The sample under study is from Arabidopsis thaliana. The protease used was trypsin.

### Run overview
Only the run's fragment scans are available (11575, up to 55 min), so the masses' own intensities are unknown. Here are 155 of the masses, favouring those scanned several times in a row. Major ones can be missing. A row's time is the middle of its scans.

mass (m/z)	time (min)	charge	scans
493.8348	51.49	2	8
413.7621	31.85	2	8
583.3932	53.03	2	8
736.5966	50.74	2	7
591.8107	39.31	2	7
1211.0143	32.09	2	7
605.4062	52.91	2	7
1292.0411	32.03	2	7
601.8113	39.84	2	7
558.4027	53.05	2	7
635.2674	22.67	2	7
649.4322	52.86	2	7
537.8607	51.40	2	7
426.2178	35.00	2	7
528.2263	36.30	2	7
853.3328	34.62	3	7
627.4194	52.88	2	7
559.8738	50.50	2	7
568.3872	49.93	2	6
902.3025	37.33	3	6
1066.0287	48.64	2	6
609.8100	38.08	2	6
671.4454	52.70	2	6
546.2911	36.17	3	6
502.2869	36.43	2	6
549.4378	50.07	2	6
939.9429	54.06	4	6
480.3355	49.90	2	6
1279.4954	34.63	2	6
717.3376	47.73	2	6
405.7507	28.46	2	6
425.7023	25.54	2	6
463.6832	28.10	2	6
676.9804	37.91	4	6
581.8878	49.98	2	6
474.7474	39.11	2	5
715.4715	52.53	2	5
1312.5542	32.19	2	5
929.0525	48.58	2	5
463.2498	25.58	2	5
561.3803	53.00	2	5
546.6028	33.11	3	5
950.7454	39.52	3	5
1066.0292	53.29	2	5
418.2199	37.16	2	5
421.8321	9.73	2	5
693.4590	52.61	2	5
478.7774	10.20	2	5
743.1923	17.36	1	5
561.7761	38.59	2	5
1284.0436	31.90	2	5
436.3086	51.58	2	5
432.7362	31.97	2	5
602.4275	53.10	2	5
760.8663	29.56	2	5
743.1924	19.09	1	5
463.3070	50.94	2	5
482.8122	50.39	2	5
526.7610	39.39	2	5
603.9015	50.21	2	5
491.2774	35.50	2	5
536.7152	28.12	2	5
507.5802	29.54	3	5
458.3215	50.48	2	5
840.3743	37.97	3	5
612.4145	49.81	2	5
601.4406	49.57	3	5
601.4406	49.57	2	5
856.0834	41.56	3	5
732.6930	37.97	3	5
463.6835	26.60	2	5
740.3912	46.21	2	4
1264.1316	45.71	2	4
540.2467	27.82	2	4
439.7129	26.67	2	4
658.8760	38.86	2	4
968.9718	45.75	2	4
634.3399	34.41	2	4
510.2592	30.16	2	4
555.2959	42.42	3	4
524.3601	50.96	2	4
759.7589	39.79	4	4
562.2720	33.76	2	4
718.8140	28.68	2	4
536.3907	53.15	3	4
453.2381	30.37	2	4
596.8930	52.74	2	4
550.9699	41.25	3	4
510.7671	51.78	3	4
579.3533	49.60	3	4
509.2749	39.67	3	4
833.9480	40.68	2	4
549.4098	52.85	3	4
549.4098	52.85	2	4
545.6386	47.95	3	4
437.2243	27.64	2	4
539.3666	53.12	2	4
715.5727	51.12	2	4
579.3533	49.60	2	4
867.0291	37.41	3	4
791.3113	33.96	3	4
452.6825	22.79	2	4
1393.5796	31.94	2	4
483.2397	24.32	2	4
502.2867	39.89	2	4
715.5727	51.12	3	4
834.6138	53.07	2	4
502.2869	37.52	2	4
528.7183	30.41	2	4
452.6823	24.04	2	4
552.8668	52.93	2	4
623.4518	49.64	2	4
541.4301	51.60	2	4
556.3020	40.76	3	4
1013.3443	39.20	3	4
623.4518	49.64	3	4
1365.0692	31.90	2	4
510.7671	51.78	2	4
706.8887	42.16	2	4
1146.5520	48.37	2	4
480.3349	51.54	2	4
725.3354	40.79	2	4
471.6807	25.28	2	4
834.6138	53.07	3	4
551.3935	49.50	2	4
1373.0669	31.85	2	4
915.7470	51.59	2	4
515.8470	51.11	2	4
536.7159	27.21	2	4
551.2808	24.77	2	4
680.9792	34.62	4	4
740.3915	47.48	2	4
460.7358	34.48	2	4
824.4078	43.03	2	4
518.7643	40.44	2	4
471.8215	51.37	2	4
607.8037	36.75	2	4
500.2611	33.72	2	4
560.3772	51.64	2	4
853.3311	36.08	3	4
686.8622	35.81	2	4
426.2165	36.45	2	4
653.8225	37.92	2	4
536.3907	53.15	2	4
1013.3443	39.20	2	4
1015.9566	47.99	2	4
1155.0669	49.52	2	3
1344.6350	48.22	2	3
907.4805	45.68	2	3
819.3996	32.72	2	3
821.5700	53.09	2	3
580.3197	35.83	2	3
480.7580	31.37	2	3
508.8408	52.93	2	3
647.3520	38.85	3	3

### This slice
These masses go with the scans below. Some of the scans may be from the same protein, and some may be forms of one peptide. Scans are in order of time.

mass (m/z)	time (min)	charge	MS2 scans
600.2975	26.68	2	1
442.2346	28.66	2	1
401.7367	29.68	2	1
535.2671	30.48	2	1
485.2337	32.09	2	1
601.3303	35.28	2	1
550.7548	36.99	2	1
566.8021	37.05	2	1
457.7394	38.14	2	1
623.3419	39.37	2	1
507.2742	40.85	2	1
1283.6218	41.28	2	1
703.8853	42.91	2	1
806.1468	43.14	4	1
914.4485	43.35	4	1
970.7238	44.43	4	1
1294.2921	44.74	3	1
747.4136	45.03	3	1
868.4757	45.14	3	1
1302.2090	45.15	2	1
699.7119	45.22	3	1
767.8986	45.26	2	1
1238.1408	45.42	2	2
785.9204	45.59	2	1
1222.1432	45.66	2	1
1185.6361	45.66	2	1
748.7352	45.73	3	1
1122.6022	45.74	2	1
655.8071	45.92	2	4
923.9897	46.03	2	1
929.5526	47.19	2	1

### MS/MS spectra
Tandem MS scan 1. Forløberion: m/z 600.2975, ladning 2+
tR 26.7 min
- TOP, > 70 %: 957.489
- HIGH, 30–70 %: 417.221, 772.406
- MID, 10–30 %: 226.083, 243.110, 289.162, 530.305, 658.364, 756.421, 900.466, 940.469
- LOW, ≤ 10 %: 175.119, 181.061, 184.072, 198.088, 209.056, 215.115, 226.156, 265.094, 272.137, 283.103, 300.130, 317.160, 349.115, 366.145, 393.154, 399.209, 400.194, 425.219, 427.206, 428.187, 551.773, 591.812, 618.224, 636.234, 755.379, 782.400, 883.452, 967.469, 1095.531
Marked peaks: 175.119 -> y1 | 215.115 -> a2 | 226.083 -> b2-17 | 243.110 -> b2 | 272.137 -> a3 | 283.103 -> b3-17 | 289.162 -> y2 | 300.130 -> b3 | 399.209 -> y3-18 | 400.194 -> y3-17 | 417.221 -> y3 | 428.187 -> b4 | 530.305 -> y4 | 658.364 -> y5 | 755.379 -> y6-17 | 772.406 -> y6 | 900.466 -> y7 | 940.469 -> y8-17 | 957.489 -> y8
Proposed sequence: NQGQNQIQNR - confident
Source protein: RRM domain-containing protein (AN1_LOCUS1429, A0A654EBF5)

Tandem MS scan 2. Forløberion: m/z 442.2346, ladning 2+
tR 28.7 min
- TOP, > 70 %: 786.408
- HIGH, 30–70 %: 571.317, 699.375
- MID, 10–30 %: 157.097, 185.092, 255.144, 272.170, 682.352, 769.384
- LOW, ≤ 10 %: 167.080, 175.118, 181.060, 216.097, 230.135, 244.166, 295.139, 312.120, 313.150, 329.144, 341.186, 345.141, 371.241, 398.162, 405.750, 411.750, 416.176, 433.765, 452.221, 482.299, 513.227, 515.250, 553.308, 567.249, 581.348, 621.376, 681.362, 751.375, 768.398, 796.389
Marked peaks: 157.097 -> a2 | 167.080 -> b2-18 | 175.118 -> y1 | 185.092 -> b2 | 216.097 -> internal SQ | 255.144 -> y2-17 | 272.170 -> y2 | 295.139 -> b3-18 | 313.150 -> b3 | 329.144 -> internal QEA | 341.186 -> y6-18^2 | 345.141 -> internal SQE | 371.241 -> y3 | 416.176 -> internal SQEA | 513.227 -> b5 | 553.308 -> y5-18 | 571.317 -> y5 | 681.362 -> y6-18 | 682.352 -> y6-17 | 699.375 -> y6 | 768.398 -> y7-18 | 769.384 -> y7-17 | 786.408 -> y7
Proposed sequence: PSQEAVPR - confident
Source protein: Sucrose nonfermenting 4-like protein (SNF4, Q944A6)

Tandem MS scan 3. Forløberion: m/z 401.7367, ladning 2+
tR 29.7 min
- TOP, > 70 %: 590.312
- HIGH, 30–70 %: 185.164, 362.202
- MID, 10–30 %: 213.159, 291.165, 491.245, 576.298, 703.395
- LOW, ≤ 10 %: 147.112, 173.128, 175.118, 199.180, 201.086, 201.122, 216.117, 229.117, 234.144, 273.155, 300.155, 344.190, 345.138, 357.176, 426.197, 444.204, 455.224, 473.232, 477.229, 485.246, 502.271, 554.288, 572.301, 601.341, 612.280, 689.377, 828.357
Marked peaks: 147.112 -> y1 | 185.164 -> a2 | 201.086 -> internal EA | 201.122 -> internal VE-28 | 213.159 -> b2 | 229.117 -> internal VE | 234.144 -> y2 | 273.155 -> y3-18 | 291.165 -> y3 | 300.155 -> internal VEA | 344.190 -> y4-18 | 345.138 -> internal EAGS | 357.176 -> internal VEAG | 362.202 -> y4 | 473.232 -> y5-18 | 491.245 -> y5 | 572.301 -> y6-18 | 590.312 -> y6 | 703.395 -> y7
Proposed sequence: VIVEAGSK - confident
Source protein: Sucrose nonfermenting 4-like protein (SNF4, Q944A6)

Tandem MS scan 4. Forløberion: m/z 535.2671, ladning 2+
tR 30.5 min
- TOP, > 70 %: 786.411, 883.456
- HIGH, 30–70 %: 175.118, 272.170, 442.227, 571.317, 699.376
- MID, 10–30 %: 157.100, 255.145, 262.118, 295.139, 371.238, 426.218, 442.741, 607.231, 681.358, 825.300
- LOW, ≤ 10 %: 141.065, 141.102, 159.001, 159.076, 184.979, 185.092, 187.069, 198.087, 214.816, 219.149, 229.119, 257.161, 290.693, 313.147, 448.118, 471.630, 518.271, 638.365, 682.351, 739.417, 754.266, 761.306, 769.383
Against scan 2, this peptide measures about 186.07 Da heavier. Recurring here: scan 2's y1, y2, y3, y5, y6 and y7.
Marked peaks: 159.076 -> a2 | 175.118 -> y1 | 185.092 -> internal PS | 187.069 -> b2 | 255.145 -> y2-17 | 272.170 -> y2 | 295.139 -> internal PSQ-18 | 313.147 -> internal PSQ | 371.238 -> y3 | 442.227 -> y8^2 | 571.317 -> y5 | 681.358 -> y6-18 | 682.351 -> y6-17 | 699.376 -> y6 | 769.383 -> y7-17 | 786.411 -> y7 | 883.456 -> y8
Proposed sequence: ADPSQEAVPR - confident
Source protein: Sucrose nonfermenting 4-like protein (SNF4, Q944A6)

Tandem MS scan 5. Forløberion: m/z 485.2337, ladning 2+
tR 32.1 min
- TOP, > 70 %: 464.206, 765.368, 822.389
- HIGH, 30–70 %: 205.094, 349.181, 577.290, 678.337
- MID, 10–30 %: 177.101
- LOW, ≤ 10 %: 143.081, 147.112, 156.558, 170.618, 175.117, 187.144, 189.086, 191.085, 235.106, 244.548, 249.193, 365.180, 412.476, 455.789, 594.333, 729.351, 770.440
Marked peaks: 175.117 -> y1 | 177.101 -> a2 | 189.086 -> internal ST | 205.094 -> b2 | 349.181 -> y3 | 464.206 -> y4 | 577.290 -> y5 | 678.337 -> y6 | 765.368 -> y7 | 822.389 -> y8
Proposed sequence: FGSTLDSSR - confident
Source protein: Sucrose nonfermenting 4-like protein (SNF4, Q944A6)

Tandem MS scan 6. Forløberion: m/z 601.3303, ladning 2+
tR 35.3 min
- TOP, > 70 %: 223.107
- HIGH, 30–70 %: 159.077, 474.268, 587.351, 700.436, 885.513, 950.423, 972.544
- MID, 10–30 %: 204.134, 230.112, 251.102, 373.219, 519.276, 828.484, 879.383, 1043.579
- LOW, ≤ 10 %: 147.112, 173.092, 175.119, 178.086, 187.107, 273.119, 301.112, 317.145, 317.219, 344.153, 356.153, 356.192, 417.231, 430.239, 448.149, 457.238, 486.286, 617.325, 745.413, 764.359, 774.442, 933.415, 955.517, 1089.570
Marked peaks: 159.077 -> b2 | 175.119 -> y1 | 230.112 -> b3 | 273.119 -> internal SGQ | 317.145 -> b4 | 344.153 -> internal ASGQ | 356.153 -> b5-18 | 356.192 -> y3-17 | 373.219 -> y3 | 457.238 -> y4-17 | 474.268 -> y4 | 587.351 -> y5 | 700.436 -> y6 | 828.484 -> y7 | 885.513 -> y8 | 955.517 -> y9-17 | 972.544 -> y9 | 1043.579 -> y10
Proposed sequence: SAASGQLLTPTR - confident
Source protein: Sucrose nonfermenting 4-like protein (SNF4, Q944A6)

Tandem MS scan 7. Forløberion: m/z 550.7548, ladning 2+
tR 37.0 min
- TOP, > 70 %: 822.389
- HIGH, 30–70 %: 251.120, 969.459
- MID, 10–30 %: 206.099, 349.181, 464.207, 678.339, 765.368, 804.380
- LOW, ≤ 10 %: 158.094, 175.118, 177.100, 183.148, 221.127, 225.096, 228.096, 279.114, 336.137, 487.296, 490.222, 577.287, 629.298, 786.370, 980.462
Against scan 5, this peptide measures about 131.04 Da heavier. Shared peaks include that scan's y1, y3, y4, y5, y6, y7 and y8. Moved by the same mass: scan 5's b2 to 336.137 (b3 here).
Marked peaks: 158.094 -> y1-17 | 175.118 -> y1 | 251.120 -> a2 | 279.114 -> b2 | 336.137 -> b3 | 349.181 -> y3 | 464.207 -> y4 | 577.287 -> y5 | 678.339 -> y6 | 765.368 -> y7 | 804.380 -> y8-18 | 822.389 -> y8 | 969.459 -> y9
Proposed sequence: MFGSTLDSSR - confident
Source protein: Sucrose nonfermenting 4-like protein (SNF4, Q944A6)

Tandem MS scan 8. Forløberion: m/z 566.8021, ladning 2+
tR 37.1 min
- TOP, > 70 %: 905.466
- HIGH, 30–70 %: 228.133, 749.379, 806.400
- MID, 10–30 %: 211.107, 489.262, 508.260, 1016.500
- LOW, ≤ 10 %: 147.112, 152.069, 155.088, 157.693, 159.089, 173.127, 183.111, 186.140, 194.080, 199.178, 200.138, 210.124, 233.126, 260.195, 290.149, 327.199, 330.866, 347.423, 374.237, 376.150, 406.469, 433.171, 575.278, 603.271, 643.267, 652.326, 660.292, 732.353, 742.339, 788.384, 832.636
Marked peaks: 147.112 -> y1 | 200.138 -> a2 | 210.124 -> b2-18 | 211.107 -> b2-17 | 228.133 -> b2 | 260.195 -> y2 | 327.199 -> b3 | 374.237 -> y3 | 376.150 -> internal PYD | 433.171 -> internal GPYD | 489.262 -> y4 | 508.260 -> y9-18^2 | 603.271 -> internal PYDNL | 652.326 -> y5 | 732.353 -> y6-17 | 742.339 -> b7-17 | 749.379 -> y6 | 788.384 -> y7-18 | 806.400 -> y7 | 905.466 -> y8 | 1016.500 -> y9-17
Proposed sequence: VQVGPYDNLK - confident
Source protein: Sucrose nonfermenting 4-like protein (SNF4, Q944A6)

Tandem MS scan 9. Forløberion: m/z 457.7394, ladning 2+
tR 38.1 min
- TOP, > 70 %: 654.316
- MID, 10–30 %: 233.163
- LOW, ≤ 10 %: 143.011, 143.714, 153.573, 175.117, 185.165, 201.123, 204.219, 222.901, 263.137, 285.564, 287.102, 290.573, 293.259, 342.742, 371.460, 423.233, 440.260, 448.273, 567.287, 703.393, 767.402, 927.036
Marked peaks: 175.117 -> y1 | 201.123 -> internal LS | 233.163 -> a2 | 423.233 -> y3 | 567.287 -> y5 | 654.316 -> y6 | 767.402 -> y7
Proposed sequence: FLSGSFTR - confident
Source protein: Sucrose nonfermenting 4-like protein (SNF4, Q944A6)

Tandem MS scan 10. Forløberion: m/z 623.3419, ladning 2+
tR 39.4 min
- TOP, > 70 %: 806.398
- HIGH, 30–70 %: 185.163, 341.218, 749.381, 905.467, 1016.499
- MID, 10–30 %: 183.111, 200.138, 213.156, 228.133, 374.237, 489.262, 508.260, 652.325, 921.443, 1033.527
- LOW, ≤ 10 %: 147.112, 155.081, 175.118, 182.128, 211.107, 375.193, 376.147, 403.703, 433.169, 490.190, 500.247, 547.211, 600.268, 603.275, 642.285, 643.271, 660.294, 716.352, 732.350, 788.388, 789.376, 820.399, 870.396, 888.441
Compared with scan 8, this peptide measures about 113.08 Da heavier. Shared peaks include that scan's y1, y3, y4, y5, y6, y7 and y8. Moved by the same mass: that scan's b2 to 341.218 (b3 here).
Marked peaks: 147.112 -> y1 | 155.081 -> internal GP | 185.163 -> a2 | 200.138 -> internal VQ-28 | 213.156 -> b2 | 228.133 -> internal VQ | 341.218 -> b3 | 374.237 -> y3 | 375.193 -> y6^2 | 376.147 -> internal PYD | 403.703 -> y7^2 | 433.169 -> internal GPYD | 489.262 -> y4 | 490.190 -> internal PYDN | 508.260 -> y9-18^2 | 603.275 -> internal PYDNL | 652.325 -> y5 | 732.350 -> y6-17 | 749.381 -> y6 | 788.388 -> y7-18 | 789.376 -> y7-17 | 806.398 -> y7 | 888.441 -> y8-17 | 905.467 -> y8 | 1016.499 -> y9-17 | 1033.527 -> y9
Proposed sequence: LVQVGPYDNLK - confident
Source protein: Sucrose nonfermenting 4-like protein (SNF4, Q944A6)

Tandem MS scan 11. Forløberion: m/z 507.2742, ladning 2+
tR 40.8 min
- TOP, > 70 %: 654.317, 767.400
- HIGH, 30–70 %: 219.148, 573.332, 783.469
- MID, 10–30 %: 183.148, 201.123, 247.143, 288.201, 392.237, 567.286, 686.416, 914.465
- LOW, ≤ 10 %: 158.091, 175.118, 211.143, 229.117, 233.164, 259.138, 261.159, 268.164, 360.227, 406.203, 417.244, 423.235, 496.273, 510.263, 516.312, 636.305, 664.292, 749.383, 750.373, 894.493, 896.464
Relative to scan 9, this peptide measures about 99.07 Da heavier. Shared peaks include scan 9's y1, y3, y5, y6 and y7.
Marked peaks: 158.091 -> y1-17 | 175.118 -> y1 | 201.123 -> internal LS | 219.148 -> a2 | 233.164 -> internal FL-28 | 247.143 -> b2 | 259.138 -> y2-17 | 261.159 -> internal FL | 360.227 -> b3 | 406.203 -> y3-17 | 423.235 -> y3 | 510.263 -> y4 | 567.286 -> y5 | 636.305 -> y6-18 | 654.317 -> y6 | 749.383 -> y7-18 | 750.373 -> y7-17 | 767.400 -> y7 | 896.464 -> y8-18 | 914.465 -> y8
Proposed sequence: VFLSGSFTR - confident
Source protein: Sucrose nonfermenting 4-like protein (SNF4, Q944A6)

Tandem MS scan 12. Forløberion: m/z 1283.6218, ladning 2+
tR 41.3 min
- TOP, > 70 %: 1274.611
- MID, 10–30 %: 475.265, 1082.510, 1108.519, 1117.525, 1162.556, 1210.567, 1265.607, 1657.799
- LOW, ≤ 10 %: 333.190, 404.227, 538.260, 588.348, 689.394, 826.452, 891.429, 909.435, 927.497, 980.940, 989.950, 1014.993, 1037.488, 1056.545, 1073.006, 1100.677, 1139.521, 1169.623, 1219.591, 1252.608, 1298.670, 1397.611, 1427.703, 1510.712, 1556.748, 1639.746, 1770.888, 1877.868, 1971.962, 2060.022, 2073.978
Marked peaks: 333.190 -> y2 | 404.227 -> y3 | 475.265 -> y4 | 538.260 -> b5 | 588.348 -> y5 | 689.394 -> y6 | 826.452 -> y7 | 891.429 -> b9-18 | 909.435 -> b9 | 927.497 -> y8 | 980.940 -> b18-18^2 | 989.950 -> b18^2 | 1014.993 -> y18^2 | 1037.488 -> b19-18^2 | 1056.545 -> y9 | 1073.006 -> b20-18^2 | 1108.519 -> b21-18^2 | 1117.525 -> b21^2 | 1139.521 -> b11 | 1162.556 -> y21^2 | 1169.623 -> y10 | 1210.567 -> b22^2 | 1274.611 -> p-18^2 | 1298.670 -> y11 | 1397.611 -> b13 | 1427.703 -> y12 | 1510.712 -> b14 | 1556.748 -> y13 | 1639.746 -> b15 | 1657.799 -> y14 | 1770.888 -> y15 | 1971.962 -> y17 | 2073.978 -> b19-18
Proposed sequence: ELGTHGSNLTEEELETHTIAAWK - confident
Source protein: Sucrose nonfermenting 4-like protein (SNF4, Q944A6)

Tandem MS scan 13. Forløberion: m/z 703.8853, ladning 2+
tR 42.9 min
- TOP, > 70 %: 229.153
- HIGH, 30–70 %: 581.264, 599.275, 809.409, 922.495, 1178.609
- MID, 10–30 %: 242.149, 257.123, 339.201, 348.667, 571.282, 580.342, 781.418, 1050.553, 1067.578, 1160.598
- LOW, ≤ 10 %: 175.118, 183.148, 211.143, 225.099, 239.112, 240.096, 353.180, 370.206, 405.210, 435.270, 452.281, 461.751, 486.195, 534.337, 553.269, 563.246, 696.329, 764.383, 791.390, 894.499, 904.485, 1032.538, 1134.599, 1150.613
Marked peaks: 211.143 -> y2-18 | 225.099 -> b2 | 229.153 -> y2 | 242.149 -> internal LQ | 257.123 -> internal QQ | 339.201 -> y3-18 | 348.667 -> b7^2 | 370.206 -> internal LQQ | 405.210 -> b8^2 | 452.281 -> internal PILQ | 461.751 -> b9^2 | 486.195 -> b5 | 571.282 -> a6 | 580.342 -> internal PILQQ | 581.264 -> b6-18 | 599.275 -> b6 | 696.329 -> b7 | 781.418 -> a8 | 809.409 -> b8 | 894.499 -> a9 | 904.485 -> b9-18 | 922.495 -> b9 | 1032.538 -> b10-18 | 1050.553 -> b10 | 1150.613 -> a11 | 1160.598 -> b11-18 | 1178.609 -> b11
Proposed sequence: HSSSSLPILQQPI - confident
Source protein: Sucrose nonfermenting 4-like protein (SNF4, Q944A6)

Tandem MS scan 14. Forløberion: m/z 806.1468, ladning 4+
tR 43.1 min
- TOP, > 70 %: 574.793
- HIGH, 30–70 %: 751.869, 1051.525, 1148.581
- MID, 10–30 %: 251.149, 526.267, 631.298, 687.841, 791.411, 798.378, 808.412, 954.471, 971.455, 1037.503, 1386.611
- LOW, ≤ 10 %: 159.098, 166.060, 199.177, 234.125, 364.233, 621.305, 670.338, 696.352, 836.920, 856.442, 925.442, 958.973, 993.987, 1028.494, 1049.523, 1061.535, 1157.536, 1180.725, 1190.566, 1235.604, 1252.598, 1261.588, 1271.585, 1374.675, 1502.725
Marked peaks: 251.149 -> b2 | 364.233 -> b3 | 526.267 -> y9^2 | 574.793 -> y10^2 | 621.305 -> y5 | 631.298 -> b11^2 | 687.841 -> b12^2 | 751.869 -> b13^2 | 791.411 -> y7 | 808.412 -> b14^2 | 836.920 -> b15^2 | 925.442 -> b8 | 954.471 -> y8 | 993.987 -> b18^2 | 1028.494 -> b19-18^2 | 1037.503 -> b19^2 | 1051.525 -> y9 | 1148.581 -> y10 | 1190.566 -> b10 | 1235.604 -> y11 | 1261.588 -> b11 | 1374.675 -> b12 | 1502.725 -> b13
Proposed sequence: IHLDDMTVHQALQLGQDASPPYGIFNGQR - confident
Source protein: Sucrose nonfermenting 4-like protein (SNF4, Q944A6)

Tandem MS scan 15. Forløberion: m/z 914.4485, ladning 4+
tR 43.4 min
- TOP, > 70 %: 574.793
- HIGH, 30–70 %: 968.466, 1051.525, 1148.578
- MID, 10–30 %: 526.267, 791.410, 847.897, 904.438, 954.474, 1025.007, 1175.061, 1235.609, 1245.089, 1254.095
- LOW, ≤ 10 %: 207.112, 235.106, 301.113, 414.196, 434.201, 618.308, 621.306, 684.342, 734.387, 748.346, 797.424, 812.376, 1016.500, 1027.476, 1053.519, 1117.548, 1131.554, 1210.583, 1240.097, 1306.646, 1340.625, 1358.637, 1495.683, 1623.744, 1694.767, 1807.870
Against scan 14, the neutral mass is about 433.21 Da heavier. Shared peaks include that scan's y5, y7, y8, y9, y9^2, y10, y10^2 and y11. Moved by the same mass, divided by the ion's charge: scan 14's b2 to 684.342 (b6 here), b3 to 797.424 (b7 here), b8 to 1358.637 (b12 here), b10 to 1623.744 (b14 here), b11^2 to 847.897 (b15^2 here).
Marked peaks: 207.112 -> a2 | 235.106 -> b2 | 301.113 -> internal GQD | 414.196 -> internal LGQD | 434.201 -> b4 | 526.267 -> y9^2 | 574.793 -> y10^2 | 618.308 -> y11^2 | 621.306 -> y5 | 684.342 -> b6 | 734.387 -> y6 | 748.346 -> b13^2 | 791.410 -> y7 | 797.424 -> b7 | 812.376 -> b14^2 | 847.897 -> b15^2 | 904.438 -> b16^2 | 954.474 -> y8 | 968.466 -> b17^2 | 1016.500 -> y19^2 | 1025.007 -> b18^2 | 1027.476 -> b9 | 1051.525 -> y9 | 1053.519 -> b19^2 | 1117.548 -> b20^2 | 1131.554 -> y10-17 | 1148.578 -> y10 | 1175.061 -> b21^2 | 1210.583 -> b22^2 | 1235.609 -> y11 | 1245.089 -> b23-18^2 | 1254.095 -> b23^2 | 1306.646 -> y12 | 1340.625 -> b12-18 | 1358.637 -> b12 | 1495.683 -> b13 | 1623.744 -> b14 | 1807.870 -> b16
Proposed sequence: AYAQIHLDDMTVHQALQLGQDASPPYGIFNGQR - confident
Source protein: Sucrose nonfermenting 4-like protein (SNF4, Q944A6)

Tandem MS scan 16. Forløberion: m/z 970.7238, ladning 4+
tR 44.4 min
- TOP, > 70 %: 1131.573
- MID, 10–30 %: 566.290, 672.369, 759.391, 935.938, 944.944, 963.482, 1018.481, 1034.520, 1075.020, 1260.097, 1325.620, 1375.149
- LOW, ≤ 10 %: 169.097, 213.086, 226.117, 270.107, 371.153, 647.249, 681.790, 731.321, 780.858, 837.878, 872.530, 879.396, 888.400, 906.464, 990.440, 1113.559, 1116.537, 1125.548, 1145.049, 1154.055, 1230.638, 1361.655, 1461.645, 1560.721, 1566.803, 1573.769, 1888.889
Marked peaks: 169.097 -> internal PA | 213.086 -> internal PD | 226.117 -> internal QP | 270.107 -> internal GPD | 371.153 -> internal TGPD | 566.290 -> y11^2 | 647.249 -> b5 | 672.369 -> y6 | 681.790 -> b13^2 | 731.321 -> b14^2 | 759.391 -> y7 | 780.858 -> b15^2 | 837.878 -> b16^2 | 879.396 -> b17-18^2 | 888.400 -> b17^2 | 906.464 -> y8 | 935.938 -> b18-18^2 | 944.944 -> b18^2 | 963.482 -> y9 | 990.440 -> b8 | 1018.481 -> b19^2 | 1034.520 -> y10 | 1075.020 -> b20^2 | 1113.559 -> y11-18 | 1116.537 -> b21-18^2 | 1125.548 -> b21^2 | 1131.573 -> y11 | 1145.049 -> b22-18^2 | 1154.055 -> b22^2 | 1230.638 -> y12 | 1260.097 -> b24^2 | 1325.620 -> b25^2 | 1375.149 -> b26^2 | 1461.645 -> b14 | 1560.721 -> b15 | 1573.769 -> y15 | 1888.889 -> b18
Proposed sequence: HDEHQPFVSGNGGVVNTIFITGPDMVPAGFSPETLGR - confident
Source protein: Sucrose nonfermenting 4-like protein (SNF4, Q944A6)

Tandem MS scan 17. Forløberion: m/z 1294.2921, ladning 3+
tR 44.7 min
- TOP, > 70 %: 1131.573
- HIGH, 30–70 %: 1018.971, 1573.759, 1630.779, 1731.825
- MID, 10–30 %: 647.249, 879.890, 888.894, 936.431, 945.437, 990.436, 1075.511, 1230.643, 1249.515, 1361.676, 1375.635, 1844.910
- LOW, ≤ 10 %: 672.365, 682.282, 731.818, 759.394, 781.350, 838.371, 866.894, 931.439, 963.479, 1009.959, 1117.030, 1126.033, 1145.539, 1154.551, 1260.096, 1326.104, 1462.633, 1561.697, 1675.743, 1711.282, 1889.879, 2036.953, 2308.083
Compared with scan 16, the neutral mass is about 0.99 Da heavier. The peaks in common include scan 16's b5, b8, y6, y7, y9, y11, y12 and y15. Shifted by that mass, divided by the ion's charge: scan 16's b13^2 to 682.282, b14 to 1462.633, b14^2 to 731.818, b15 to 1561.697, b15^2 to 781.350.
Marked peaks: 647.249 -> b5 | 672.365 -> y6 | 682.282 -> b13^2 | 731.818 -> b14^2 | 759.394 -> y7 | 781.350 -> b15^2 | 838.371 -> b16^2 | 879.890 -> b17-18^2 | 888.894 -> b17^2 | 936.431 -> b18-18^2 | 945.437 -> b18^2 | 963.479 -> y9 | 990.436 -> b8 | 1009.959 -> b19-18^2 | 1018.971 -> b19^2 | 1075.511 -> b20^2 | 1117.030 -> b21-18^2 | 1126.033 -> b21^2 | 1131.573 -> y11 | 1145.539 -> b22-18^2 | 1154.551 -> b22^2 | 1230.643 -> y12 | 1249.515 -> b11 | 1326.104 -> b25^2 | 1361.676 -> y13 | 1375.635 -> b26^2 | 1462.633 -> b14 | 1561.697 -> b15 | 1573.759 -> y15 | 1630.779 -> y16 | 1675.743 -> b16 | 1731.825 -> y17 | 1844.910 -> y18 | 1889.879 -> b18 | 2308.083 -> b22
Proposed sequence: HDEHQPFVSGN[Deamidated]GGVVNTIFITGPDMVPAGFSPETLGR - fairly confident
Source protein: Sucrose nonfermenting 4-like protein (SNF4, Q944A6)

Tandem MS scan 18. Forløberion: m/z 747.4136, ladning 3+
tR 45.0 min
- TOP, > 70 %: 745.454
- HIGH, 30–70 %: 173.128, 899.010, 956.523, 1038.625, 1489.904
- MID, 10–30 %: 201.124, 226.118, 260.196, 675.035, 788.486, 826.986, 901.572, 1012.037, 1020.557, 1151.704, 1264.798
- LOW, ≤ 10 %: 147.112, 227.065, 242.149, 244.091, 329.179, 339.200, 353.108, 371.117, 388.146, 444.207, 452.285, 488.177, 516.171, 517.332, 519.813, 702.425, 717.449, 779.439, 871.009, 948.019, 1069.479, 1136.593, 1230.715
Marked peaks: 147.112 -> y1 | 173.128 -> a2 | 201.124 -> b2 | 226.118 -> internal PQ | 242.149 -> internal LQ | 244.091 -> internal QD | 260.196 -> y2 | 329.179 -> b3 | 339.200 -> internal PQL | 388.146 -> internal QDGS | 444.207 -> b4 | 452.285 -> internal PQLL | 517.332 -> y5 | 519.813 -> y10^2 | 702.425 -> internal PQLLHL | 717.449 -> y7 | 745.454 -> y14^2 | 788.486 -> y8 | 826.986 -> y15^2 | 899.010 -> y17^2 | 901.572 -> y9 | 948.019 -> y18-17^2 | 956.523 -> y18^2 | 1012.037 -> y19-17^2 | 1020.557 -> y19^2 | 1038.625 -> y10 | 1151.704 -> y11 | 1264.798 -> y12 | 1489.904 -> y14
Proposed sequence: SLQDGSYPQLLHLASLSGILK - confident
Source protein: Sucrose nonfermenting 4-like protein (SNF4, Q944A6)

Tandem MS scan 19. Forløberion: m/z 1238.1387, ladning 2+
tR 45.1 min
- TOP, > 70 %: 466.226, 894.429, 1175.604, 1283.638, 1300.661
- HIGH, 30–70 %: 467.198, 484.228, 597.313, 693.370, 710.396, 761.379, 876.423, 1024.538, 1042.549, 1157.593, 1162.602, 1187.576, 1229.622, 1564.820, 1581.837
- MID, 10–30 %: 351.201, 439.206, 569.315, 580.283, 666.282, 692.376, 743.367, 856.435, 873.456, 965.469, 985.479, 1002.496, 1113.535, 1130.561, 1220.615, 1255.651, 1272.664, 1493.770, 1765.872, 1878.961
Marked peaks: 351.201 -> y3 | 466.226 -> y4 | 467.198 -> b4-17 | 484.228 -> b4 | 569.315 -> a5 | 580.283 -> b5-17 | 597.313 -> b5 | 666.282 -> y5-18 | 692.376 -> b6-18 | 693.370 -> b6-17 | 710.396 -> b6 | 856.435 -> b7-17 | 873.456 -> b7 | 876.423 -> y7-18 | 894.429 -> y7 | 965.469 -> y8 | 985.479 -> b8-17 | 1002.496 -> b8 | 1113.535 -> b9-17 | 1130.561 -> b9 | 1157.593 -> y10-18 | 1175.604 -> y10 | 1187.576 -> b10 | 1229.622 -> p-17^2 | 1272.664 -> a11 | 1283.638 -> b11-17 | 1300.661 -> b11 | 1493.770 -> b13-17 | 1564.820 -> b14-17 | 1581.837 -> b14 | 1765.872 -> y15 | 1878.961 -> y16
Proposed sequence: QAFHILYEQGIPLAPLW[Dioxidation]DFGK - fairly confident
Source protein: Sucrose nonfermenting 4-like protein (SNF4, Q944A6)

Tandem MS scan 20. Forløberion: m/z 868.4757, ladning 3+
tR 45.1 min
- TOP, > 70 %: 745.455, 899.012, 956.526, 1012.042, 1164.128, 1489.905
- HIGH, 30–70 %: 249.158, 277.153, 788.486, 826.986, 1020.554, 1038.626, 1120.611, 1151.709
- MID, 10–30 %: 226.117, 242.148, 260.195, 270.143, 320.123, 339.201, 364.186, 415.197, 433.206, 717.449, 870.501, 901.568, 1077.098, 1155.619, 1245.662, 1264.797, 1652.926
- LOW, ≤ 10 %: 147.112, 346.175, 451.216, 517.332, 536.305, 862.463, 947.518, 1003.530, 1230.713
Relative to scan 18, this peptide measures about 363.19 Da heavier. The peaks in common include scan 18's y11, y12, y14, y14^2, y15^2, y17^2, y18^2 and y19^2.
Marked peaks: 147.112 -> y1 | 226.117 -> internal PQ | 242.148 -> internal LQ | 249.158 -> a2 | 260.195 -> y2 | 277.153 -> b2 | 339.201 -> internal PQL | 346.175 -> b3-18 | 364.186 -> b3 | 433.206 -> b4-18 | 451.216 -> b4 | 517.332 -> y5 | 717.449 -> y7 | 745.455 -> y14^2 | 788.486 -> y8 | 826.986 -> y15^2 | 862.463 -> p-18^3 | 870.501 -> y16^2 | 899.012 -> y17^2 | 901.568 -> y9 | 947.518 -> y18-18^2 | 956.526 -> y18^2 | 1012.042 -> y19-17^2 | 1020.554 -> y19^2 | 1038.626 -> y10 | 1077.098 -> y20^2 | 1120.611 -> y21^2 | 1151.709 -> y11 | 1155.619 -> y22-17^2 | 1164.128 -> y22^2 | 1245.662 -> y23^2 | 1264.797 -> y12 | 1489.905 -> y14
Proposed sequence: IYSSLQDGSYPQLLHLASLSGILK - confident
Source protein: Sucrose nonfermenting 4-like protein (SNF4, Q944A6)

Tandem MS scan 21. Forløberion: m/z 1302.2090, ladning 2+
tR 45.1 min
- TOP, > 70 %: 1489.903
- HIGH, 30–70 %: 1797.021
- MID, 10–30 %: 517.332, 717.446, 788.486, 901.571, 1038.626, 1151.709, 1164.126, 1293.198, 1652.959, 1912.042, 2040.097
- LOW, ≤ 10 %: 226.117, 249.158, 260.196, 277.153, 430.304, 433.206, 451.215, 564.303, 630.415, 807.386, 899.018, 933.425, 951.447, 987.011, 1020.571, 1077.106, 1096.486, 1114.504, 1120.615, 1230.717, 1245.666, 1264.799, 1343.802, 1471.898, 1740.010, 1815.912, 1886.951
The same neutral mass as scan 20, at another charge and at about the same time. Shared peaks include that scan's y12, y14, y17^2, y19^2, y20^2, y21^2, y22^2 and y23^2.
Marked peaks: 226.117 -> internal PQ | 249.158 -> a2 | 260.196 -> y2 | 277.153 -> b2 | 430.304 -> y4 | 433.206 -> b4-18 | 451.215 -> b4 | 517.332 -> y5 | 564.303 -> b5 | 630.415 -> y6 | 717.446 -> y7 | 788.486 -> y8 | 807.386 -> b7 | 899.018 -> y17^2 | 901.571 -> y9 | 933.425 -> b9-18 | 951.447 -> b9 | 1020.571 -> y19^2 | 1038.626 -> y10 | 1077.106 -> y20^2 | 1096.486 -> b10-18 | 1114.504 -> b10 | 1120.615 -> y21^2 | 1151.709 -> y11 | 1164.126 -> y22^2 | 1245.666 -> y23^2 | 1264.799 -> y12 | 1293.198 -> p-18^2 | 1471.898 -> y14-18 | 1489.903 -> y14 | 1652.959 -> y15 | 1740.010 -> y16 | 1797.021 -> y17 | 1815.912 -> b16 | 1886.951 -> b17 | 1912.042 -> y18 | 2040.097 -> y19
Proposed sequence: IYSSLQDGSYPQLLHLASLSGILK - confident
Source protein: Sucrose nonfermenting 4-like protein (SNF4, Q944A6)

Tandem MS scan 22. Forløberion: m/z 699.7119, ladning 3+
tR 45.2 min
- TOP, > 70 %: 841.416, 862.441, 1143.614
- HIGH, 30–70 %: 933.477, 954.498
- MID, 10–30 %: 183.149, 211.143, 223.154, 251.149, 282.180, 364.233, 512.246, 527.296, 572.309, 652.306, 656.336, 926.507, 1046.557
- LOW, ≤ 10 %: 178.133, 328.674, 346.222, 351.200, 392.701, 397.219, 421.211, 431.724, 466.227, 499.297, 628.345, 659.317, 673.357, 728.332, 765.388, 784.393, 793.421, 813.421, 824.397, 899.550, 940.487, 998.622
Marked peaks: 183.149 -> internal IP-28 | 211.143 -> internal IP | 223.154 -> a2 | 251.149 -> b2 | 282.180 -> internal PLA | 328.674 -> b5^2 | 346.222 -> b3-18 | 351.200 -> y3 | 364.233 -> b3 | 392.701 -> b6^2 | 397.219 -> internal PLW | 421.211 -> b7^2 | 431.724 -> y7^2 | 466.227 -> y4 | 499.297 -> a4 | 512.246 -> internal PLWD | 527.296 -> b4 | 572.309 -> y10^2 | 628.345 -> a5 | 652.306 -> y5 | 656.336 -> b5 | 659.317 -> internal PLWDF | 765.388 -> y6 | 784.393 -> b6 | 813.421 -> a7 | 824.397 -> b7-17 | 841.416 -> b7 | 862.441 -> y7 | 926.507 -> a8 | 933.477 -> y8 | 954.498 -> b8 | 1046.557 -> y9 | 1143.614 -> y10
Proposed sequence: HILYEQGIPLAPLWDFGK - confident
Source protein: Sucrose nonfermenting 4-like protein (SNF4, Q944A6)

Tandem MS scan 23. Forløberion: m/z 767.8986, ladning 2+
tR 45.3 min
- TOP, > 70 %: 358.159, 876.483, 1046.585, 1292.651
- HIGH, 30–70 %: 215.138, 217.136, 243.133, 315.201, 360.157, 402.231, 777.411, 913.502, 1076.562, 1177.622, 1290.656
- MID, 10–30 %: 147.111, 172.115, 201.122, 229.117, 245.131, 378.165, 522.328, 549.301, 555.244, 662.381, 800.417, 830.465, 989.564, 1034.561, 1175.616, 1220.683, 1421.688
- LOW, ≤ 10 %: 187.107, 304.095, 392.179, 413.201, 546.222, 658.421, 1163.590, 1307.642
Marked peaks: 147.111 -> y1 | 217.136 -> a2 | 245.131 -> b2 | 360.157 -> b3 | 378.165 -> internal DVY | 392.179 -> internal IYD | 522.328 -> y4 | 555.244 -> internal YIYD | 800.417 -> y6 | 913.502 -> y7 | 1076.562 -> y8 | 1175.616 -> y9 | 1290.656 -> y10
Proposed sequence: MLDVYIYDYLVK - confident
Source protein: Transcriptional corepressor LEUNIG_HOMOLOG (LUH, O48847)

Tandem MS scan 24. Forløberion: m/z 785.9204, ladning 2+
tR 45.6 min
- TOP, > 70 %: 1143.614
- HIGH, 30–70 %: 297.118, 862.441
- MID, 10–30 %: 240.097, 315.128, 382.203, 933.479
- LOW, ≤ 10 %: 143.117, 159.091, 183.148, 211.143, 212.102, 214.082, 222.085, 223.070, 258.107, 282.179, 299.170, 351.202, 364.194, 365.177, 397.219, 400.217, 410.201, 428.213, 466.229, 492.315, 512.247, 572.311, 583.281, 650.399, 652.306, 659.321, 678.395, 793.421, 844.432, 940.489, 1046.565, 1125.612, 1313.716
Relative to scan 22, the neutral mass is about 526.29 Da lighter. Shared peaks include that scan's y3, y4, y5, y7, y8, y9, y10 and y10^2. Moved by the same mass: that scan's b6 to 258.107 (b2 here), b7 to 315.128 (b3 here), b8 to 428.213 (b4 here).
Marked peaks: 159.091 -> immonium W | 183.148 -> internal IP-28 | 211.143 -> internal IP | 240.097 -> b2-18 | 258.107 -> b2 | 282.179 -> internal PLA | 297.118 -> b3-18 | 299.170 -> internal QGI | 315.128 -> b3 | 351.202 -> y3 | 397.219 -> internal PLW | 400.217 -> a4 | 410.201 -> b4-18 | 428.213 -> b4 | 466.229 -> y4 | 492.315 -> internal PLAPL | 512.247 -> internal PLWD | 572.311 -> y10^2 | 652.306 -> y5 | 678.395 -> internal PLAPLW | 844.432 -> y7-18 | 862.441 -> y7 | 933.479 -> y8 | 1046.565 -> y9 | 1125.612 -> y10-18 | 1143.614 -> y10 | 1313.716 -> y12
Proposed sequence: EQGIPLAPLWDFGK - fairly confident
Source protein: Sucrose nonfermenting 4-like protein (SNF4, Q944A6)

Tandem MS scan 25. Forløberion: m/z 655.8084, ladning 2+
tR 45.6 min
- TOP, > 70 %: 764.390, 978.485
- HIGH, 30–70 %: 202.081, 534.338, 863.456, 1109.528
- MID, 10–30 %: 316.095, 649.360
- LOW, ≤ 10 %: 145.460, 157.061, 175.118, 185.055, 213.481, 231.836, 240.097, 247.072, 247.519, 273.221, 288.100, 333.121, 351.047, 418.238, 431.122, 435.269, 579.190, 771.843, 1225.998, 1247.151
Marked peaks: 175.118 -> y1 | 185.055 -> b2-17 | 202.081 -> b2 | 247.072 -> internal MD | 316.095 -> b3-17 | 333.121 -> b3 | 418.238 -> y3-17 | 431.122 -> b4-17 | 435.269 -> y3 | 534.338 -> y4 | 649.360 -> y5 | 764.390 -> y6 | 863.456 -> y7 | 978.485 -> y8 | 1109.528 -> y9
Proposed sequence: SNMDVDDVFLR - confident
Source protein: Sucrose nonfermenting 4-like protein (SNF4, Q944A6)

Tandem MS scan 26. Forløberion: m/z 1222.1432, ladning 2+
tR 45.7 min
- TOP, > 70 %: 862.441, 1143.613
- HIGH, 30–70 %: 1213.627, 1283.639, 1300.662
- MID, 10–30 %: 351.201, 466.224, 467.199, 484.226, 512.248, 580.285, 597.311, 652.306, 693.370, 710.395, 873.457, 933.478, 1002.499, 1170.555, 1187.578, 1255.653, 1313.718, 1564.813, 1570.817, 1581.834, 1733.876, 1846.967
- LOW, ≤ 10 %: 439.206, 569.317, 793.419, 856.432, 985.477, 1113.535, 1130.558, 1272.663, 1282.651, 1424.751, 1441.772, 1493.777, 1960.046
Compared with scan 19, the neutral mass is about 31.99 Da lighter. Shared peaks include scan 19's b7, b8, b9, b10, b11, b14, y3 and y4. Shifted by that mass: that scan's y7 to 862.441, y8 to 933.478, y10 to 1143.613, y15 to 1733.876, y16 to 1846.967.
Marked peaks: 351.201 -> y3 | 466.224 -> y4 | 467.199 -> b4-17 | 484.226 -> b4 | 512.248 -> internal PLWD | 569.317 -> a5 | 580.285 -> b5-17 | 597.311 -> b5 | 652.306 -> y5 | 693.370 -> b6-17 | 710.395 -> b6 | 856.432 -> b7-17 | 862.441 -> y7 | 873.457 -> b7 | 933.478 -> y8 | 985.477 -> b8-17 | 1002.499 -> b8 | 1113.535 -> b9-17 | 1130.558 -> b9 | 1143.613 -> y10 | 1170.555 -> b10-17 | 1187.578 -> b10 | 1213.627 -> p-17^2 | 1272.663 -> a11 | 1282.651 -> b11-18 | 1283.639 -> b11-17 | 1300.662 -> b11 | 1313.718 -> y12 | 1424.751 -> y13-17 | 1441.772 -> y13 | 1493.777 -> b13-17 | 1564.813 -> b14-17 | 1570.817 -> y14 | 1581.834 -> b14 | 1733.876 -> y15 | 1846.967 -> y16 | 1960.046 -> y17
Proposed sequence: QAFHILYEQGIPLAPLWDFGK - confident
Source protein: Sucrose nonfermenting 4-like protein (SNF4, Q944A6)

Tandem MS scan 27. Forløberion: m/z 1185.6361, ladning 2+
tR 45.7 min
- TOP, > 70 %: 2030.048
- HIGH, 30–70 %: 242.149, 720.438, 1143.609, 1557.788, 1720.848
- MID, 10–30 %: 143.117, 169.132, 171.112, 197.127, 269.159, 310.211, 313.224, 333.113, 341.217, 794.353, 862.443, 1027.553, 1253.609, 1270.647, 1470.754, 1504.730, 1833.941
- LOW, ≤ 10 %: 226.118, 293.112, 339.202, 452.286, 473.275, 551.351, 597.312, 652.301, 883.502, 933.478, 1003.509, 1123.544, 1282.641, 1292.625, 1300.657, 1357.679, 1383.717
Marked peaks: 143.117 -> a2 | 169.132 -> internal VP-28 | 171.112 -> b2 | 197.127 -> internal VP | 226.118 -> internal PQ | 242.149 -> b3 | 269.159 -> y2 | 310.211 -> internal PVI | 313.224 -> a4 | 339.202 -> internal PQL | 341.217 -> b4 | 452.286 -> internal PQLL | 473.275 -> internal PVIY | 720.438 -> y6 | 883.502 -> y7 | 1027.553 -> y9 | 1253.609 -> y11-17 | 1270.647 -> y11 | 1383.717 -> y12 | 1470.754 -> y13 | 1557.788 -> y14 | 1720.848 -> y15 | 1833.941 -> y16 | 2030.048 -> y18
Proposed sequence: VAAVPVIYSSLQDGSYPQLLHL - confident
Source protein: Sucrose nonfermenting 4-like protein (SNF4, Q944A6)

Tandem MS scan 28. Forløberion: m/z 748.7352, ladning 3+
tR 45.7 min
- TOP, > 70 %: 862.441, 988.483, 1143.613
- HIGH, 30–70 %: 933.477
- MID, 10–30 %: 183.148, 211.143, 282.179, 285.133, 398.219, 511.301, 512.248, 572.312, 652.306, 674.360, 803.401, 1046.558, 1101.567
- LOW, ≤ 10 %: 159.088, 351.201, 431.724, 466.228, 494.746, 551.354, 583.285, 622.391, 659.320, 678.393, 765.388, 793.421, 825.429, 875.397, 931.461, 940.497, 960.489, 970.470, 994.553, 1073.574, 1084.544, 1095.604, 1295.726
Against scan 22, the neutral mass is about 147.07 Da heavier. The peaks in common include that scan's y5, y6, y7, y7^2, y8, y9, y10 and y10^2. Shifted by that mass: scan 22's b2 to 398.219 (b3 here), b3 to 511.301 (b4 here), b4 to 674.360 (b5 here), b5 to 803.401 (b6 here), b6 to 931.461 (b7 here).
Marked peaks: 183.148 -> internal IP-28 | 211.143 -> internal IP | 282.179 -> internal PLA | 285.133 -> b2 | 351.201 -> y3 | 398.219 -> b3 | 431.724 -> y7^2 | 466.228 -> y4 | 494.746 -> b8^2 | 511.301 -> b4 | 512.248 -> internal PLWD | 572.312 -> y10^2 | 652.306 -> y5 | 674.360 -> b5 | 678.393 -> internal PLAPLW | 765.388 -> y6 | 803.401 -> b6 | 862.441 -> y7 | 931.461 -> b7 | 933.477 -> y8 | 960.489 -> a8 | 970.470 -> b8-18 | 988.483 -> b8 | 1046.558 -> y9 | 1073.574 -> a9 | 1084.544 -> b9-17 | 1101.567 -> b9 | 1143.613 -> y10
Proposed sequence: FHILYEQGIPLAPLWDFGK - confident
Source protein: Sucrose nonfermenting 4-like protein (SNF4, Q944A6)

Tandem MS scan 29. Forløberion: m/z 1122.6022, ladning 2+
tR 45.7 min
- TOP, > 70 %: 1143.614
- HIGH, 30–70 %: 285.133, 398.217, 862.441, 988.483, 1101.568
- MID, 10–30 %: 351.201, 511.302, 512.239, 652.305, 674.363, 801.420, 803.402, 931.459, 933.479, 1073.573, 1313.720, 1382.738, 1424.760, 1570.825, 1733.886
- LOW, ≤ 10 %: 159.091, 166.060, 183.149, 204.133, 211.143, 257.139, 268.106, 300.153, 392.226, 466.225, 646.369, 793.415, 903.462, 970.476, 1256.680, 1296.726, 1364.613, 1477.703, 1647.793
The same neutral mass as scan 28, in a different charge state and at about the same time. The peaks in common include that scan's b8, b9, y3, y4, y5, y7, y8 and y10.
Marked peaks: 159.091 -> immonium W | 183.149 -> internal IP-28 | 204.133 -> y2 | 211.143 -> internal IP | 257.139 -> a2 | 285.133 -> b2 | 351.201 -> y3 | 398.217 -> b3 | 466.225 -> y4 | 511.302 -> b4 | 646.369 -> a5 | 652.305 -> y5 | 674.363 -> b5 | 803.402 -> b6 | 862.441 -> y7 | 903.462 -> a7 | 931.459 -> b7 | 933.479 -> y8 | 970.476 -> b8-18 | 988.483 -> b8 | 1073.573 -> a9 | 1101.568 -> b9 | 1143.614 -> y10 | 1313.720 -> y12 | 1382.738 -> b12 | 1424.760 -> y13-17 | 1570.825 -> y14 | 1733.886 -> y15
Proposed sequence: FHILYEQGIPLAPLWDFGK - fairly confident
Source protein: Sucrose nonfermenting 4-like protein (SNF4, Q944A6)

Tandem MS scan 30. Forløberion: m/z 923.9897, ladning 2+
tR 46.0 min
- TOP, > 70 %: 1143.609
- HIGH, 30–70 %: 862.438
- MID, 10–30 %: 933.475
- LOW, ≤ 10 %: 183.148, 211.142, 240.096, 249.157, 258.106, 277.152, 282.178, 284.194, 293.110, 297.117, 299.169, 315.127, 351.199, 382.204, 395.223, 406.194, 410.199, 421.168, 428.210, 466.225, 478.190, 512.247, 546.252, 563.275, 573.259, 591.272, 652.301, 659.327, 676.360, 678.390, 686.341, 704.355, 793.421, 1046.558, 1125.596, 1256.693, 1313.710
Against scan 22, the neutral mass is about 250.15 Da lighter. The peaks in common include that scan's y3, y4, y5, y7, y8, y9 and y10. Moved by the same mass: that scan's b4 to 277.152 (b2 here), b5 to 406.194 (b3 here), b7 to 591.272 (b5 here), b8 to 704.355 (b6 here).
Marked peaks: 183.148 -> internal IP-28 | 211.142 -> internal IP | 240.096 -> internal EQ-18 | 249.157 -> a2 | 258.106 -> internal EQ | 277.152 -> b2 | 282.178 -> internal PLA | 293.110 -> internal YE | 297.117 -> internal EQG-18 | 299.169 -> internal QGI | 315.127 -> internal EQG | 351.199 -> y3 | 406.194 -> b3 | 421.168 -> internal YEQ | 428.210 -> internal EQGI | 466.225 -> y4 | 478.190 -> internal YEQG | 512.247 -> internal PLWD | 563.275 -> a5 | 573.259 -> b5-18 | 591.272 -> b5 | 652.301 -> y5 | 676.360 -> a6 | 678.390 -> internal PLAPLW | 686.341 -> b6-18 | 704.355 -> b6 | 862.438 -> y7 | 933.475 -> y8 | 1046.558 -> y9 | 1125.596 -> y10-18 | 1143.609 -> y10 | 1256.693 -> y11 | 1313.710 -> y12
Proposed sequence: LYEQGIPLAPLWDFGK - confident
Source protein: Sucrose nonfermenting 4-like protein (SNF4, Q944A6)

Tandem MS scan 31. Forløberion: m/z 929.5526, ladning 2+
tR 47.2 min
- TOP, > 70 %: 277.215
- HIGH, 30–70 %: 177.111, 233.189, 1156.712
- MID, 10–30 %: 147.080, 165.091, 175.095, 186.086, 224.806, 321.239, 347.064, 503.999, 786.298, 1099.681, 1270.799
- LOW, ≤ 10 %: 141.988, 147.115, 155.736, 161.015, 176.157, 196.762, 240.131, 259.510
Marked peaks: none
Proposed sequence: unidentified

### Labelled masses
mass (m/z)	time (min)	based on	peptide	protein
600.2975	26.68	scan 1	NQGQNQIQNR	RRM domain-containing protein (A0A654EBF5)
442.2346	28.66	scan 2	PSQEAVPR	SNF4
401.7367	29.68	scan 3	VIVEAGSK	SNF4
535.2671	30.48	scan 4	ADPSQEAVPR	SNF4
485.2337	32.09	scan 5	FGSTLDSSR	SNF4
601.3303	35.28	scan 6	SAASGQLLTPTR	SNF4
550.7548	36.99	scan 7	MFGSTLDSSR	SNF4
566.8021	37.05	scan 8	VQVGPYDNLK	SNF4
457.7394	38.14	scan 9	FLSGSFTR	SNF4
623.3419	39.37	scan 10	LVQVGPYDNLK	SNF4
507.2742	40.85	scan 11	VFLSGSFTR	SNF4
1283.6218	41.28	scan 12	ELGTHGSNLTEEELETHTIAAWK	SNF4
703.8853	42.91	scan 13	HSSSSLPILQQPI	SNF4
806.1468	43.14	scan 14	IHLDDMTVHQALQLGQDASPPYGIFNGQR	SNF4
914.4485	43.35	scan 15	AYAQIHLDDMTVHQALQLGQDASPPYGIFNGQR	SNF4
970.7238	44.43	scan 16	HDEHQPFVSGNGGVVNTIFITGPDMVPAGFSPETLGR	SNF4
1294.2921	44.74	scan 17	HDEHQPFVSGN[Deamidated]GGVVNTIFITGPDMVPAGFSPETLGR	SNF4
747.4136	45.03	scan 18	SLQDGSYPQLLHLASLSGILK	SNF4
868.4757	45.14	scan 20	IYSSLQDGSYPQLLHLASLSGILK	SNF4
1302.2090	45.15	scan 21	IYSSLQDGSYPQLLHLASLSGILK	SNF4
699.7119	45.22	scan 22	HILYEQGIPLAPLWDFGK	SNF4
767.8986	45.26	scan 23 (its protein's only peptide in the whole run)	MLDVYIYDYLVK	LUH (rests on one peptide)
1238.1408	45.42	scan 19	QAFHILYEQGIPLAPLW[Dioxidation]DFGK	SNF4
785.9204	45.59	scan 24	EQGIPLAPLWDFGK	SNF4
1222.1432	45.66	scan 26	QAFHILYEQGIPLAPLWDFGK	SNF4
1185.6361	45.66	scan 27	VAAVPVIYSSLQDGSYPQLLHL	SNF4
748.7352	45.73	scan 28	FHILYEQGIPLAPLWDFGK	SNF4
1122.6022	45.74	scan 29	FHILYEQGIPLAPLWDFGK	SNF4
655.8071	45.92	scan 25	SNMDVDDVFLR	SNF4
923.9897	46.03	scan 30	LYEQGIPLAPLWDFGK	SNF4
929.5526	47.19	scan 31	unknown	-

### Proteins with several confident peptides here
- Scans 2, 3, 4, 5, 6, 7, 8, 9, 10, 11, 12, 13, 14, 15, 16, 17, 18, 19, 20, 21, 22, 24, 25, 26, 27, 28, 29 and 30: 24 peptides of Sucrose nonfermenting 4-like protein (SNF4, Q944A6). These scans cover residues 1-10, 13-24, 34-42, 82-129, 131-140, 183-203, 221-243, 264-274, 285-314, 322-334, 404-436 and 462-469 of its 487 residues.